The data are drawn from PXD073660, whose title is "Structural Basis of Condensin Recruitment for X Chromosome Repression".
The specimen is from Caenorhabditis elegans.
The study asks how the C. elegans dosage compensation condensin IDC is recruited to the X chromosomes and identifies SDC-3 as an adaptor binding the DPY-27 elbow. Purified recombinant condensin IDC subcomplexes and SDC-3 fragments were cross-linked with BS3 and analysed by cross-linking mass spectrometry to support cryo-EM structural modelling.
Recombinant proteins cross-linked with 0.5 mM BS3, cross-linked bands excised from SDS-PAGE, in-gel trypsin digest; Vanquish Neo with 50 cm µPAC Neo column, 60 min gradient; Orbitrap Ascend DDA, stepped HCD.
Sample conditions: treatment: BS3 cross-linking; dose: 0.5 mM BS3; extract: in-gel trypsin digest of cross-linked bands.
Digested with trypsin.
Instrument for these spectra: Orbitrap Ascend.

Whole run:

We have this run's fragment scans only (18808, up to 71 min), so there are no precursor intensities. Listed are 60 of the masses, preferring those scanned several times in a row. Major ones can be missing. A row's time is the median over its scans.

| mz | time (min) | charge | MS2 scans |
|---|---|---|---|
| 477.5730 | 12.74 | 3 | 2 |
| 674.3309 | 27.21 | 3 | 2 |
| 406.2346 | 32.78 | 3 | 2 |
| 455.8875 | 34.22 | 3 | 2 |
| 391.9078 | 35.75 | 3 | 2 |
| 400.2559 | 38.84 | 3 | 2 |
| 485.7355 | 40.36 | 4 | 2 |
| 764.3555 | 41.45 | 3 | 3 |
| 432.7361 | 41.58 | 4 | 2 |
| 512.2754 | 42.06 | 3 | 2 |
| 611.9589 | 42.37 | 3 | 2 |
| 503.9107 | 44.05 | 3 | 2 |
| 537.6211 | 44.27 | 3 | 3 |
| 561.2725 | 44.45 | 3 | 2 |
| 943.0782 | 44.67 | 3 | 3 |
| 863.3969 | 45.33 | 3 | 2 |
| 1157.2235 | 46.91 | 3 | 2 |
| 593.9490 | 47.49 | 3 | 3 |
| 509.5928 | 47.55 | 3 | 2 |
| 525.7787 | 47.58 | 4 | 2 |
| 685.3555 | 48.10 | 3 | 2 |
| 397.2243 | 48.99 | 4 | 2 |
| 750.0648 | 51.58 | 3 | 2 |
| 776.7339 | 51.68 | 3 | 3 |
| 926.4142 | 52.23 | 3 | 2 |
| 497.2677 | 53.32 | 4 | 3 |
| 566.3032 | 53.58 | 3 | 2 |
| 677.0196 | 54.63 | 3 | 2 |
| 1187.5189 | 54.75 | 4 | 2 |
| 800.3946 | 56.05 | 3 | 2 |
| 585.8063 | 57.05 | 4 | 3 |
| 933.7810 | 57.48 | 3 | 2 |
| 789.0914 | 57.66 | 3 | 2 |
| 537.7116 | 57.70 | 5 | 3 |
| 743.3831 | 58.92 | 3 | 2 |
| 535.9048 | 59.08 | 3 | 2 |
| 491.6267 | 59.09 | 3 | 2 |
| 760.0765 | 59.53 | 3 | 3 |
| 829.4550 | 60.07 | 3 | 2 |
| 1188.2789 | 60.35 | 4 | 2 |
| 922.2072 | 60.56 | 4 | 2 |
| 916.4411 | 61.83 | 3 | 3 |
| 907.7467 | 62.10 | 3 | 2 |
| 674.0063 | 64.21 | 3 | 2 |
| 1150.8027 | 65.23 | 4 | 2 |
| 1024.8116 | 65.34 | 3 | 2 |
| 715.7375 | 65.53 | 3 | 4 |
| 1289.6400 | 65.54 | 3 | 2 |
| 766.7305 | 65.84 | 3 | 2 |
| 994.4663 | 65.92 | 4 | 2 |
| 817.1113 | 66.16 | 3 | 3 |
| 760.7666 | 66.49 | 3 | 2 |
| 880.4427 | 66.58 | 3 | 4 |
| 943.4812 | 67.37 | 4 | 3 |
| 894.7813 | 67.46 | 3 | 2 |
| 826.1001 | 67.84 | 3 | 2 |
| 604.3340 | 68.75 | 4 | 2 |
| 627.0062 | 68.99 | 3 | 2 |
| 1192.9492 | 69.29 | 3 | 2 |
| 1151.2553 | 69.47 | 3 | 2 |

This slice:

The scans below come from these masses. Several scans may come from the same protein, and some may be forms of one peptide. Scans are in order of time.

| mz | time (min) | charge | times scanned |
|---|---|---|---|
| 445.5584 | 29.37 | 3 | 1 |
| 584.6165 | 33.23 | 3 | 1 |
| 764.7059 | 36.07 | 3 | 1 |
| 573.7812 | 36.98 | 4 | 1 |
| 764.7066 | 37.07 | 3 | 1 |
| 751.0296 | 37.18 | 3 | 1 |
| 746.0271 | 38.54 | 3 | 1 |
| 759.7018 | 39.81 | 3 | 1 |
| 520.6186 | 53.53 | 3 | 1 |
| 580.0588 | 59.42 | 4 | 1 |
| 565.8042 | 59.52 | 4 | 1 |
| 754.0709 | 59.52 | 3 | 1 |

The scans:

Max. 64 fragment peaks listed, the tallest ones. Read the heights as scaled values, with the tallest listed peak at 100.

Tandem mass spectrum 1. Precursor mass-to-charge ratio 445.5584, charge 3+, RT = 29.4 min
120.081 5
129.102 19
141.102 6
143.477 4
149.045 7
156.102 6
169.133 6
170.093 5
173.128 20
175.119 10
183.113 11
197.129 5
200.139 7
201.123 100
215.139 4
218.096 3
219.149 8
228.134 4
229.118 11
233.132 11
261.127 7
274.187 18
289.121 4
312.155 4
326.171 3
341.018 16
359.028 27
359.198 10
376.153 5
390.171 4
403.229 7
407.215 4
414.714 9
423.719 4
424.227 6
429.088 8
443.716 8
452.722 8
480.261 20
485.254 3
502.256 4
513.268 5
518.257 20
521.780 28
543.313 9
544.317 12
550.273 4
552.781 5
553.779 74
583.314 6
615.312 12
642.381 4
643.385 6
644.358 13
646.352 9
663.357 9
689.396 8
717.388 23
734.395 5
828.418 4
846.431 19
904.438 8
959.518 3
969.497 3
Interpretation: DIM[Oxidation]LEAKDEVR (almost certain)
Source protein: Chromosome condensation protein dpy-27 (dpy-27, P48996)
Annotation: 175.119 is y1, 200.139 is internal AK, 201.123 is a2, 229.118 is b2, 233.132 is internal IM[Oxidation]-CO, 261.127 is internal IM[Oxidation], 274.187 is y2, 312.155 is b3-CH4SO, 359.198 is y6²⁺, 376.153 is b3, 390.171 is internal M[Oxidation]LE, 403.229 is y3, 407.215 is y10³⁺, 414.714 is y7-H2O²⁺, 423.719 is y7²⁺, 424.227 is p-CH4SO³⁺, 480.261 is y8²⁺, 518.257 is y4, 521.780 is y9-CH4SO²⁺, 553.779 is y9²⁺, 646.352 is y5, 717.388 is y6, 828.418 is y7-H2O, 846.431 is y7, 959.518 is y8

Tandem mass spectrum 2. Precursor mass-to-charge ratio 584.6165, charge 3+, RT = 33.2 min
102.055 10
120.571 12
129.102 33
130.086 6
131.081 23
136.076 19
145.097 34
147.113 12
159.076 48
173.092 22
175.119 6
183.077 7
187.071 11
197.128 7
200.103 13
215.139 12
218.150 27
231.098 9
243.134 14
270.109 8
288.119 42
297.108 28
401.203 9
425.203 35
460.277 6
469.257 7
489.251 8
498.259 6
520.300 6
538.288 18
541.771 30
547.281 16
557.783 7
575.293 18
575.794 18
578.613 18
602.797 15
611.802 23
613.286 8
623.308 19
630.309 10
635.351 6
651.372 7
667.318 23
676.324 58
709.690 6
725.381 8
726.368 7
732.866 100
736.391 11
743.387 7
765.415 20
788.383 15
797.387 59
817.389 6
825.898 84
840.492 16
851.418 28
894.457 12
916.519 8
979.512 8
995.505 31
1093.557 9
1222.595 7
Interpretation: TGELEENKDIM[Dioxidation]LEAK (highly likely)
Source protein: Chromosome condensation protein dpy-27 (dpy-27, P48996)
Annotation: 102.055 is Imm-E, 129.102 is y1-H2O, 130.086 is y1-NH3, 131.081 is a2, 147.113 is y1, 159.076 is b2, 187.071 is internal GE, 215.139 is internal EL-CO, 218.150 is y2, 243.134 is internal EL, 270.109 is b3-H2O, 288.119 is b3, 401.203 is b4, 460.277 is y4, 547.281 is y9²⁺, 578.613 is p-H2O³⁺, 602.797 is y10-H2O²⁺, 611.802 is y10²⁺, 623.308 is y5, 667.318 is y11-H2O²⁺, 676.324 is y11²⁺, 732.866 is y12²⁺, 736.391 is y6, 788.383 is y13-H2O²⁺, 797.387 is y13²⁺, 817.389 is y14-NH3²⁺, 825.898 is y14²⁺, 851.418 is y7, 979.512 is y8, 1093.557 is y9, 1222.595 is y10

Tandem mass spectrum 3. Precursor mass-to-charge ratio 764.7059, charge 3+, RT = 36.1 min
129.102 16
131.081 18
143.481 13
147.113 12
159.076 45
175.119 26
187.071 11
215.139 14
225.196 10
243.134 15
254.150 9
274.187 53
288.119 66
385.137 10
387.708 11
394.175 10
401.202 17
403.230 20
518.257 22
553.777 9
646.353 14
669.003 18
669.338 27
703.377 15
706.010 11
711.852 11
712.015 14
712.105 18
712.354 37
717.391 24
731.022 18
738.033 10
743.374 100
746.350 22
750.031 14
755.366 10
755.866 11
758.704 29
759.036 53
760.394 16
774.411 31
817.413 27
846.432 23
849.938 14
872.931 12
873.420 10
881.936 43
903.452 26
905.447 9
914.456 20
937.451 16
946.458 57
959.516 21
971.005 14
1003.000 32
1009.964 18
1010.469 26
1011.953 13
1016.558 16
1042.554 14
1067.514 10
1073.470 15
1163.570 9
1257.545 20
Interpretation: TGELEENK[Carbamidomethyl]DIM[Oxidation]LEAKDEVR (about even); or TGELEENKD[Carbamidomethyl]IM[Oxidation]LEAKDEVR (less likely)
Source protein: Chromosome condensation protein dpy-27 (dpy-27, P48996), if the peptide is right
Annotation (top candidate): 131.081 is a2, 159.076 is b2, 175.119 is y1, 187.071 is internal GE, 215.139 is internal EL-CO, 243.134 is internal EL, 274.187 is y2, 288.119 is b3, 401.202 is b4, 403.230 is y3, 518.257 is y4, 553.777 is y9²⁺, 646.353 is y5, 669.003 is y16³⁺, 669.338 is y16³⁺ iso1, 712.015 is y17³⁺, 717.391 is y6, 731.022 is y18³⁺, 743.374 is p-CH4SO³⁺, 758.704 is p-H2O³⁺, 759.036 is p-NH3³⁺, 760.394 is y12²⁺, 817.413 is y13²⁺, 846.432 is y7, 849.938 is y14-CH4SO²⁺, 872.931 is y14-H2O²⁺, 873.420 is y14-NH3²⁺, 881.936 is y14²⁺, 914.456 is y15-CH4SO²⁺, 937.451 is y15-H2O²⁺, 946.458 is y15²⁺, 959.516 is y8, 971.005 is y16-CH4SO²⁺, 1003.000 is y16²⁺, 1009.964 is b17²⁺, 1010.469 is b17²⁺ iso1, 1042.554 is y9-CH4SO, 1067.514 is y17²⁺, 1073.470 is b9

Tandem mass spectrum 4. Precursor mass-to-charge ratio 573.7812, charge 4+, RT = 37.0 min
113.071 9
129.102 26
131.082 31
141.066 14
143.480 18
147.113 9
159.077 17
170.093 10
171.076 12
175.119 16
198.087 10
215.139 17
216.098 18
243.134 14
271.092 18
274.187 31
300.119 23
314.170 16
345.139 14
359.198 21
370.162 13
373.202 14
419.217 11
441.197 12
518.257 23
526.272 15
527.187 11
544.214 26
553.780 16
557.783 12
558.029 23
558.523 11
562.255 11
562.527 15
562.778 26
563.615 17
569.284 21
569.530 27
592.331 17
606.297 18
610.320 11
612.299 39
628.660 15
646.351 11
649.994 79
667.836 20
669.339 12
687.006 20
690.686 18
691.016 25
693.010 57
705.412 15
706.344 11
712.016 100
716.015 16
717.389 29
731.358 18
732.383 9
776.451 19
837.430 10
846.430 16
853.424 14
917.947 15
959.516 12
Compared with scan 1, this peptide measures about 957.44 Da heavier. The peaks in common include scan 1's y2, y4, y5, y6, y6²⁺, y7, y8 and y9²⁺.
Interpretation: [Carbamidomethyl]-TGELEENKDIM[Oxidation]LEAKDEVR (highly likely)
Source protein: Chromosome condensation protein dpy-27 (dpy-27, P48996)
Annotation: 131.082 is a1, 159.077 is b1, 175.119 is y1, 198.087 is b2-H2O, 215.139 is internal EL-CO, 216.098 is b2, 243.134 is internal EL, 274.187 is y2, 314.170 is internal LEA, 345.139 is b3, 359.198 is y6²⁺, 518.257 is y4, 526.272 is y13³⁺, 553.780 is y9²⁺, 557.783 is p-CH4SO⁴⁺, 558.029 is p-CH4SO⁴⁺ iso1, 569.284 is y14³⁺, 569.530 is p-NH3⁴⁺, 610.320 is y10²⁺, 612.299 is y15³⁺, 646.351 is y5, 649.994 is y16³⁺, 667.836 is y11²⁺, 693.010 is y17³⁺, 712.016 is y18³⁺, 717.389 is y6, 846.430 is y7, 853.424 is y14²⁺, 917.947 is y15²⁺, 959.516 is y8

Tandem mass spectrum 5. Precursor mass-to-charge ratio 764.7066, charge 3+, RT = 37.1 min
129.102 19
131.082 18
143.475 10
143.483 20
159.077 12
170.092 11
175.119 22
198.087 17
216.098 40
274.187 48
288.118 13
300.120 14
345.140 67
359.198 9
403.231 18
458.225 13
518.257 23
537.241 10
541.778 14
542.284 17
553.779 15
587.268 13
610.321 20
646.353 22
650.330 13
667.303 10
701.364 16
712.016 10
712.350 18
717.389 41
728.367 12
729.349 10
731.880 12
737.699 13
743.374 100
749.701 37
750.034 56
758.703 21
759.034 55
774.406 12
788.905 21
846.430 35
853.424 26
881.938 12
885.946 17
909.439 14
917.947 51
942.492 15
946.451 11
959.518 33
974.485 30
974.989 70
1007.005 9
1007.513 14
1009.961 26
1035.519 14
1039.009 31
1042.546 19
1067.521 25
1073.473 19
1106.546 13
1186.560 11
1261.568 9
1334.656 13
The same neutral mass as scan 4, in a different charge state and at about the same time. Recurring here: that scan's y6²⁺, y7, y8, y9²⁺, y10²⁺, y14²⁺, y15²⁺ and y18³⁺.
Interpretation: [Carbamidomethyl]-TGELEENKDIM[Oxidation]LEAKDEVR (highly likely)
Source protein: Chromosome condensation protein dpy-27 (dpy-27, P48996)
Annotation: 131.082 is a1, 159.077 is b1, 175.119 is y1, 198.087 is b2-H2O, 216.098 is b2, 274.187 is y2, 345.140 is b3, 359.198 is y6²⁺, 403.231 is y3, 458.225 is b4, 518.257 is y4, 537.241 is b9²⁺, 553.779 is y9²⁺, 587.268 is b5, 610.321 is y10²⁺, 646.353 is y5, 667.303 is b11²⁺, 712.016 is y18³⁺, 712.350 is y18³⁺ iso1, 717.389 is y6, 731.880 is y12²⁺, 743.374 is p-CH4SO³⁺, 758.703 is p-H2O³⁺, 759.034 is p-NH3³⁺, 788.905 is y13²⁺, 846.430 is y7, 853.424 is y14²⁺, 885.946 is y15-CH4SO²⁺, 909.439 is y15-NH3²⁺, 917.947 is y15²⁺, 942.492 is y8-NH3, 959.518 is y8, 974.485 is y16²⁺, 1007.005 is y17-CH4SO²⁺, 1007.513 is y17-CH4SO²⁺ iso1, 1009.961 is b17²⁺, 1035.519 is y18-CH4SO²⁺, 1039.009 is y17²⁺, 1042.546 is y9-CH4SO, 1067.521 is y18²⁺, 1073.473 is b9, 1106.546 is y9, 1186.560 is b10, 1334.656 is y11

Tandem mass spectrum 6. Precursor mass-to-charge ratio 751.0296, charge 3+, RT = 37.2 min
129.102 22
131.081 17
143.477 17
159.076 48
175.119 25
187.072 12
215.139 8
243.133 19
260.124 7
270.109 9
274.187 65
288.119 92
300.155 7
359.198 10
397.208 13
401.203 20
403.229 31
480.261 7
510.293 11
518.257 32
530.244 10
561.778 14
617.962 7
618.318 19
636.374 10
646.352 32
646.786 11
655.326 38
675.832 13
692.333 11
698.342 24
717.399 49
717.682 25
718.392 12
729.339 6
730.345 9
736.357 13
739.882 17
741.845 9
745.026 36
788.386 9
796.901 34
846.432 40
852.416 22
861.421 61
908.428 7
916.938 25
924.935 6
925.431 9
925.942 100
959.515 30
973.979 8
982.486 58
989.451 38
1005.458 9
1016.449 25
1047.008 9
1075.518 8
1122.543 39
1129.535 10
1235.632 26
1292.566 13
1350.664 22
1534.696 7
Against scan 2, this peptide measures about 499.24 Da heavier. The peaks in common include that scan's b2, b3 and b4. Moved by the same mass: scan 2's y1 to 646.352 (y5 here), y4 to 959.515 (y8 here), y5 to 1122.543 (y9 here), y6 to 1235.632 (y10 here), y7 to 1350.664 (y11 here).
Interpretation: TGELEENKDIM[Dioxidation]LEAKDEVR (highly likely)
Source protein: Chromosome condensation protein dpy-27 (dpy-27, P48996)
Annotation: 131.081 is a2, 159.076 is b2, 175.119 is y1, 187.072 is internal GE, 215.139 is internal EL-CO, 243.133 is internal EL, 260.124 is a3, 270.109 is b3-H2O, 274.187 is y2, 288.119 is b3, 300.155 is internal GEL, 359.198 is y6²⁺, 401.203 is b4, 403.229 is y3, 480.261 is y8²⁺, 518.257 is y4, 530.244 is b5, 561.778 is y9²⁺, 618.318 is y10²⁺, 646.352 is y5, 646.786 is b11²⁺, 655.326 is y16³⁺, 675.832 is y11²⁺, 698.342 is y17³⁺, 739.882 is y12²⁺, 745.026 is p-H2O³⁺, 788.386 is y13-NH3²⁺, 796.901 is y13²⁺, 846.432 is y7, 852.416 is y14-H2O²⁺, 861.421 is y14²⁺, 916.938 is y15-H2O²⁺, 924.935 is b16²⁺, 925.431 is b16²⁺ iso1, 925.942 is y15²⁺, 959.515 is y8, 973.979 is y16-NH3²⁺, 982.486 is y16²⁺, 989.451 is b17²⁺, 1016.449 is b9, 1047.008 is y17²⁺, 1075.518 is y18²⁺, 1122.543 is y9, 1129.535 is b10, 1235.632 is y10, 1292.566 is b11, 1350.664 is y11, 1534.696 is b13

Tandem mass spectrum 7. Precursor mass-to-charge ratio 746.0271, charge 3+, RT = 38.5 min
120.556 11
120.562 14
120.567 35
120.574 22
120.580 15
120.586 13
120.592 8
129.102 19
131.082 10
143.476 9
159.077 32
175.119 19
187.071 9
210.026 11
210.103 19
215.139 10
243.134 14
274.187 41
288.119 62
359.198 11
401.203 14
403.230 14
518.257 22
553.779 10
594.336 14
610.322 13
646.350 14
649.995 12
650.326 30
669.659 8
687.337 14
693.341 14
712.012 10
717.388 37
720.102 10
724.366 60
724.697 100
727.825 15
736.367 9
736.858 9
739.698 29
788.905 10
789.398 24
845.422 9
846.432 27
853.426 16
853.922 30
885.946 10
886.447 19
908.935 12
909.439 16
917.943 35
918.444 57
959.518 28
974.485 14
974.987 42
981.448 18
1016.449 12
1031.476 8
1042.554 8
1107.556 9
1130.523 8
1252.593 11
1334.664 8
Relative to scan 4, the neutral mass is about 56.04 Da lighter. Shared peaks include scan 4's y4, y5, y6, y6²⁺, y7, y8, y9²⁺ and y10²⁺. Shifted by that mass, divided by the ion's charge: that scan's y18³⁺ to 693.341 (y17³⁺ here).
Interpretation: TGELEEN[Deamidated]KDIM[Oxidation]LEAKDEVR (highly likely)
Source protein: Chromosome condensation protein dpy-27 (dpy-27, P48996)
Annotation: 131.082 is a2, 159.077 is b2, 175.119 is y1, 187.071 is internal GE, 215.139 is internal EL-CO, 243.134 is internal EL, 274.187 is y2, 288.119 is b3, 359.198 is y6²⁺, 401.203 is b4, 403.230 is y3, 518.257 is y4, 553.779 is y9²⁺, 610.322 is y10²⁺, 646.350 is y5, 650.326 is y16³⁺, 693.341 is y17³⁺, 717.388 is y6, 724.697 is p-CH4SO³⁺, 789.398 is y13²⁺, 846.432 is y7, 853.922 is y14²⁺, 909.439 is y15-H2O²⁺, 918.444 is y15²⁺, 959.518 is y8, 974.987 is y16²⁺, 1031.476 is b18²⁺, 1042.554 is y9-CH4SO, 1130.523 is b10, 1334.664 is y11

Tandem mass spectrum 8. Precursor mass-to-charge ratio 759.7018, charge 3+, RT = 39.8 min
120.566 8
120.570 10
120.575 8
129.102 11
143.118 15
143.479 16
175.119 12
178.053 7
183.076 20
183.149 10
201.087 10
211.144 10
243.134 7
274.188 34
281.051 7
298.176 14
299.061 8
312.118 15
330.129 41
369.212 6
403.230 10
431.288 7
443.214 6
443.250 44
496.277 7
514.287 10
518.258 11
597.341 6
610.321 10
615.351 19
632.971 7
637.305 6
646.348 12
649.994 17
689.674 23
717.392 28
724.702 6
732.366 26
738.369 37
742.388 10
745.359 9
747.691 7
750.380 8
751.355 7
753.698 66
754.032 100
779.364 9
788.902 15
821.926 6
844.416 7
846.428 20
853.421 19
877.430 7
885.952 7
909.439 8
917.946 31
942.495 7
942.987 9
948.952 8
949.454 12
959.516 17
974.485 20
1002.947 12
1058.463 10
Relative to scan 4, this peptide measures about 15.01 Da lighter. Shared peaks include scan 4's y5, y6, y7, y8, y10²⁺, y14²⁺, y15²⁺ and y16³⁺. Moved by the same mass: that scan's b2 to 201.087, b3 to 330.129.
Interpretation: [Acetyl]-TGELEENKDIM[Oxidation]LEAKDEVR (highly likely)
Source protein: Chromosome condensation protein dpy-27 (dpy-27, P48996)
Annotation: 175.119 is y1, 183.076 is b2-H2O, 201.087 is b2, 243.134 is internal EL, 274.188 is y2, 312.118 is b3-H2O, 330.129 is b3, 403.230 is y3, 443.214 is b4, 518.258 is y4, 610.321 is y10²⁺, 646.348 is y5, 649.994 is y16³⁺, 717.392 is y6, 738.369 is p-CH4SO³⁺, 753.698 is p-H2O³⁺, 754.032 is p-NH3³⁺, 788.902 is y13²⁺, 844.416 is y14-H2O²⁺, 846.428 is y7, 853.421 is y14²⁺, 885.952 is y15-CH4SO²⁺, 909.439 is y15-NH3²⁺, 917.946 is y15²⁺, 942.495 is y8-NH3, 959.516 is y8, 974.485 is y16²⁺, 1058.463 is b9

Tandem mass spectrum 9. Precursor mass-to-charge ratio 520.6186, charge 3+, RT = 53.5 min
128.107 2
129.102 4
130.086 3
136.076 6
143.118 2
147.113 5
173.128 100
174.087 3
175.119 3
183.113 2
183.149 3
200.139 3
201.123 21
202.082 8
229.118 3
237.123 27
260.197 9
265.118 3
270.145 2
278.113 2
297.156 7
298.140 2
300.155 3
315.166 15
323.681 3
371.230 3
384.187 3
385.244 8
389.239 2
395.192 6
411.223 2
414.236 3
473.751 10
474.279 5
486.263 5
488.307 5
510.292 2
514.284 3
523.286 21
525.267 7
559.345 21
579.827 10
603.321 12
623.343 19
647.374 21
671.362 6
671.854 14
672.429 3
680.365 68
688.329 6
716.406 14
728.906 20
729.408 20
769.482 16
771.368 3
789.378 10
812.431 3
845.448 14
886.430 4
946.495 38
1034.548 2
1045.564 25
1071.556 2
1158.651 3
Interpretation: SLNSIVTELENK[Carbamidomethyl]R (more likely than not)
Source protein: Chromosome condensation protein dpy-27 (dpy-27, P48996), if the peptide is right
Annotation: 173.128 is a2, 174.087 is internal NS-CO, 175.119 is y1, 183.113 is b2-H2O, 201.123 is b2, 202.082 is internal NS, 297.156 is b3-H2O, 298.140 is b3-NH3, 315.166 is b3, 384.187 is b4-H2O, 414.236 is internal NSIV, 473.751 is y7²⁺, 474.279 is y3, 514.284 is y8-H2O²⁺, 523.286 is y8²⁺, 579.827 is y9²⁺, 603.321 is y4, 623.343 is y10²⁺, 671.362 is y11-H2O²⁺, 671.854 is y11-NH3²⁺, 680.365 is y11²⁺, 716.406 is y5, 845.448 is y6, 946.495 is y7, 1045.564 is y8, 1158.651 is y9

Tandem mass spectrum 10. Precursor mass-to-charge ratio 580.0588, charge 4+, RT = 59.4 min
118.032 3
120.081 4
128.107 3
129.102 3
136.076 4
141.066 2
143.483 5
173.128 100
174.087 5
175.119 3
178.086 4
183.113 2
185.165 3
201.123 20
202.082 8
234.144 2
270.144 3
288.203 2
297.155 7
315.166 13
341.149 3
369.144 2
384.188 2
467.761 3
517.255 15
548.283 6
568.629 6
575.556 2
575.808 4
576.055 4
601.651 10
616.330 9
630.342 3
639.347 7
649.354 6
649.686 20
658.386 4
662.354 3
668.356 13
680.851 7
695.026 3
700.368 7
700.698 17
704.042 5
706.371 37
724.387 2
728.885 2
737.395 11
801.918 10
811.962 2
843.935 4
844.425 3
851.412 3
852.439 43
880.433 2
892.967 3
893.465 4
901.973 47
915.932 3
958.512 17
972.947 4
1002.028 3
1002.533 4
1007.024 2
Interpretation: SLNSIVTELENK[Carbamidomethyl]RIDWQSK (about even); or SLNSIVTELENKRID[Carbamidomethyl]WQSK (less likely)
Source protein: Chromosome condensation protein dpy-27 (dpy-27, P48996), if the peptide is right
Annotation (top candidate): 129.102 is y1-H2O, 173.128 is a2, 174.087 is internal NS-CO, 183.113 is b2-H2O, 201.123 is b2, 202.082 is internal NS, 234.144 is y2, 297.155 is b3-H2O, 315.166 is b3, 384.188 is b4-H2O, 548.283 is y4, 568.629 is y13³⁺, 575.556 is p-H2O⁴⁺, 575.808 is p-NH3⁴⁺, 576.055 is p-NH3⁴⁺ iso1, 601.651 is y14³⁺, 616.330 is y9²⁺, 639.347 is y15³⁺, 668.356 is y16³⁺, 680.851 is y10²⁺, 706.371 is y17³⁺, 728.885 is y11-NH3²⁺, 737.395 is y11²⁺, 801.918 is y12²⁺, 852.439 is y13²⁺, 892.967 is y14-H2O²⁺, 893.465 is y14-NH3²⁺, 901.973 is y14²⁺, 958.512 is y15²⁺, 1002.028 is y16²⁺, 1002.533 is y16²⁺ iso1

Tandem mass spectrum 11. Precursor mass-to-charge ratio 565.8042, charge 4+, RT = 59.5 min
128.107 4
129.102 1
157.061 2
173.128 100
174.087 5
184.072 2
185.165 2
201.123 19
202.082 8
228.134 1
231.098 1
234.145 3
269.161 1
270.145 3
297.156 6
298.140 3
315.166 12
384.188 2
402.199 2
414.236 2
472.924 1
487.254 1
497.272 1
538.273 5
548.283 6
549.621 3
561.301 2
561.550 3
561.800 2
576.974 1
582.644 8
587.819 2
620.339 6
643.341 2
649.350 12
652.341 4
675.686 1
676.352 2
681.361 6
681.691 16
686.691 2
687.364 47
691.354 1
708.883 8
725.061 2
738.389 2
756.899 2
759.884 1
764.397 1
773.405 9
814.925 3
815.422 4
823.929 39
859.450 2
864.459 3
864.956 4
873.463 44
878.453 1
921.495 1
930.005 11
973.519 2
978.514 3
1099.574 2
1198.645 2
Interpretation: SLNSIVTELENKRIDWQSK (almost certain)
Source protein: Chromosome condensation protein dpy-27 (dpy-27, P48996)
Annotation: 129.102 is y1-H2O, 173.128 is a2, 174.087 is internal NS-CO, 184.072 is internal NS-H2O, 201.123 is b2, 202.082 is internal NS, 228.134 is internal LN, 231.098 is internal TE, 234.145 is y2, 297.156 is b3-H2O, 298.140 is b3-NH3, 315.166 is b3, 384.188 is b4-H2O, 402.199 is b4, 414.236 is internal NSIV, 472.924 is y11³⁺, 497.272 is b5-H2O, 548.283 is y4, 549.621 is y13³⁺, 561.301 is p-H2O⁴⁺, 561.550 is p-NH3⁴⁺, 561.800 is p-NH3⁴⁺ iso1, 582.644 is y14³⁺, 587.819 is y9²⁺, 620.339 is y15³⁺, 643.341 is y10-H2O²⁺, 649.350 is y16³⁺, 652.341 is y10²⁺, 676.352 is b17³⁺, 687.364 is y17³⁺, 708.883 is y11²⁺, 725.061 is y18³⁺, 764.397 is y12-H2O²⁺, 773.405 is y12²⁺, 814.925 is y13-H2O²⁺, 815.422 is y13-NH3²⁺, 823.929 is y13²⁺, 864.459 is y14-H2O²⁺, 864.956 is y14-NH3²⁺, 873.463 is y14²⁺, 921.495 is y15-NH3²⁺, 930.005 is y15²⁺, 973.519 is y16²⁺

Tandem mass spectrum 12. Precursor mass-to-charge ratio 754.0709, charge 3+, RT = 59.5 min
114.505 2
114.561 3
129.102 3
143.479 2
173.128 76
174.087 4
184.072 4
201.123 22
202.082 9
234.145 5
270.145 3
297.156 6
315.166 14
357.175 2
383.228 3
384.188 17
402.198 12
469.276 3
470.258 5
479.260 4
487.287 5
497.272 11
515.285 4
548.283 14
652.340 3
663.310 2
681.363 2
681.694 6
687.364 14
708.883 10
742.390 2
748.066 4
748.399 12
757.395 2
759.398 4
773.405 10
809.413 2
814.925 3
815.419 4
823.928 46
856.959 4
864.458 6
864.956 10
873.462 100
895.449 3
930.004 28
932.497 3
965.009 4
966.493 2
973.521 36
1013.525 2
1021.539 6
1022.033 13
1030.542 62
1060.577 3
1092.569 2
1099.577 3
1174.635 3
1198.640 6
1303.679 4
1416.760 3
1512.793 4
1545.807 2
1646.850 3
The same neutral mass as scan 11, at another charge and at about the same time. The peaks in common include that scan's y10²⁺, y11²⁺, y12²⁺, y13²⁺, y14²⁺, y15²⁺, y16²⁺ and y17³⁺.
Interpretation: SLNSIVTELENKRIDWQSK (almost certain)
Source protein: Chromosome condensation protein dpy-27 (dpy-27, P48996)
Annotation: 129.102 is y1-H2O, 173.128 is a2, 174.087 is internal NS-CO, 184.072 is internal NS-H2O, 201.123 is b2, 202.082 is internal NS, 234.145 is y2, 297.156 is b3-H2O, 315.166 is b3, 357.175 is internal LEN, 384.188 is b4-H2O, 402.198 is b4, 487.287 is a5, 497.272 is b5-H2O, 515.285 is b5, 548.283 is y4, 652.340 is y10²⁺, 663.310 is y5, 687.364 is y17³⁺, 708.883 is y11²⁺, 748.066 is p-H2O³⁺, 748.399 is p-NH3³⁺, 773.405 is y12²⁺, 814.925 is y13-H2O²⁺, 815.419 is y13-NH3²⁺, 823.928 is y13²⁺, 856.959 is b15²⁺, 864.458 is y14-H2O²⁺, 864.956 is y14-NH3²⁺, 873.462 is y14²⁺, 930.004 is y15²⁺, 932.497 is y7, 965.009 is y16-NH3²⁺, 973.521 is y16²⁺, 1021.539 is y17-H2O²⁺, 1022.033 is y17-NH3²⁺, 1030.542 is y17²⁺, 1174.635 is y9, 1303.679 is y10, 1416.760 is y11, 1545.807 is y12, 1646.850 is y13

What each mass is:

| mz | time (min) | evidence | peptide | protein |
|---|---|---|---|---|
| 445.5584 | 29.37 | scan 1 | DIM[Oxidation]LEAKDEVR | dpy-27 |
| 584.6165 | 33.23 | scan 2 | TGELEENKDIM[Dioxidation]LEAK | dpy-27 |
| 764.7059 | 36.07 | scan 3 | TGELEENK[Carbamidomethyl]DIM[Oxidation]LEAKDEVR (only a guess) | dpy-27, if the peptide is right |
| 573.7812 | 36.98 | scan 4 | [Carbamidomethyl]-TGELEENKDIM[Oxidation]LEAKDEVR | dpy-27 |
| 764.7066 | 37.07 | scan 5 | [Carbamidomethyl]-TGELEENKDIM[Oxidation]LEAKDEVR | dpy-27 |
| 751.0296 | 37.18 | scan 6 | TGELEENKDIM[Dioxidation]LEAKDEVR | dpy-27 |
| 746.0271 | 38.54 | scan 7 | TGELEEN[Deamidated]KDIM[Oxidation]LEAKDEVR | dpy-27 |
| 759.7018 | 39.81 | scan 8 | [Acetyl]-TGELEENKDIM[Oxidation]LEAKDEVR | dpy-27 |
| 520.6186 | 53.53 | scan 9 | SLNSIVTELENK[Carbamidomethyl]R (uncertain) | dpy-27, if the peptide is right |
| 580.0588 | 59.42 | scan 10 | SLNSIVTELENK[Carbamidomethyl]RIDWQSK (only a guess) | dpy-27, if the peptide is right |
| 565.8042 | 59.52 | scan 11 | SLNSIVTELENKRIDWQSK | dpy-27 |
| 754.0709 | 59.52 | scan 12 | SLNSIVTELENKRIDWQSK | dpy-27 |

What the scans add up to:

- Scans 1, 2, 4, 5, 6, 7, 8, 11 and 12: 4 peptides of Chromosome condensation protein dpy-27 (dpy-27, P48996). These scans cover residues 354-372 and 380-398 of its 1469 residues. Scans 3, 9 and 10 may belong here too.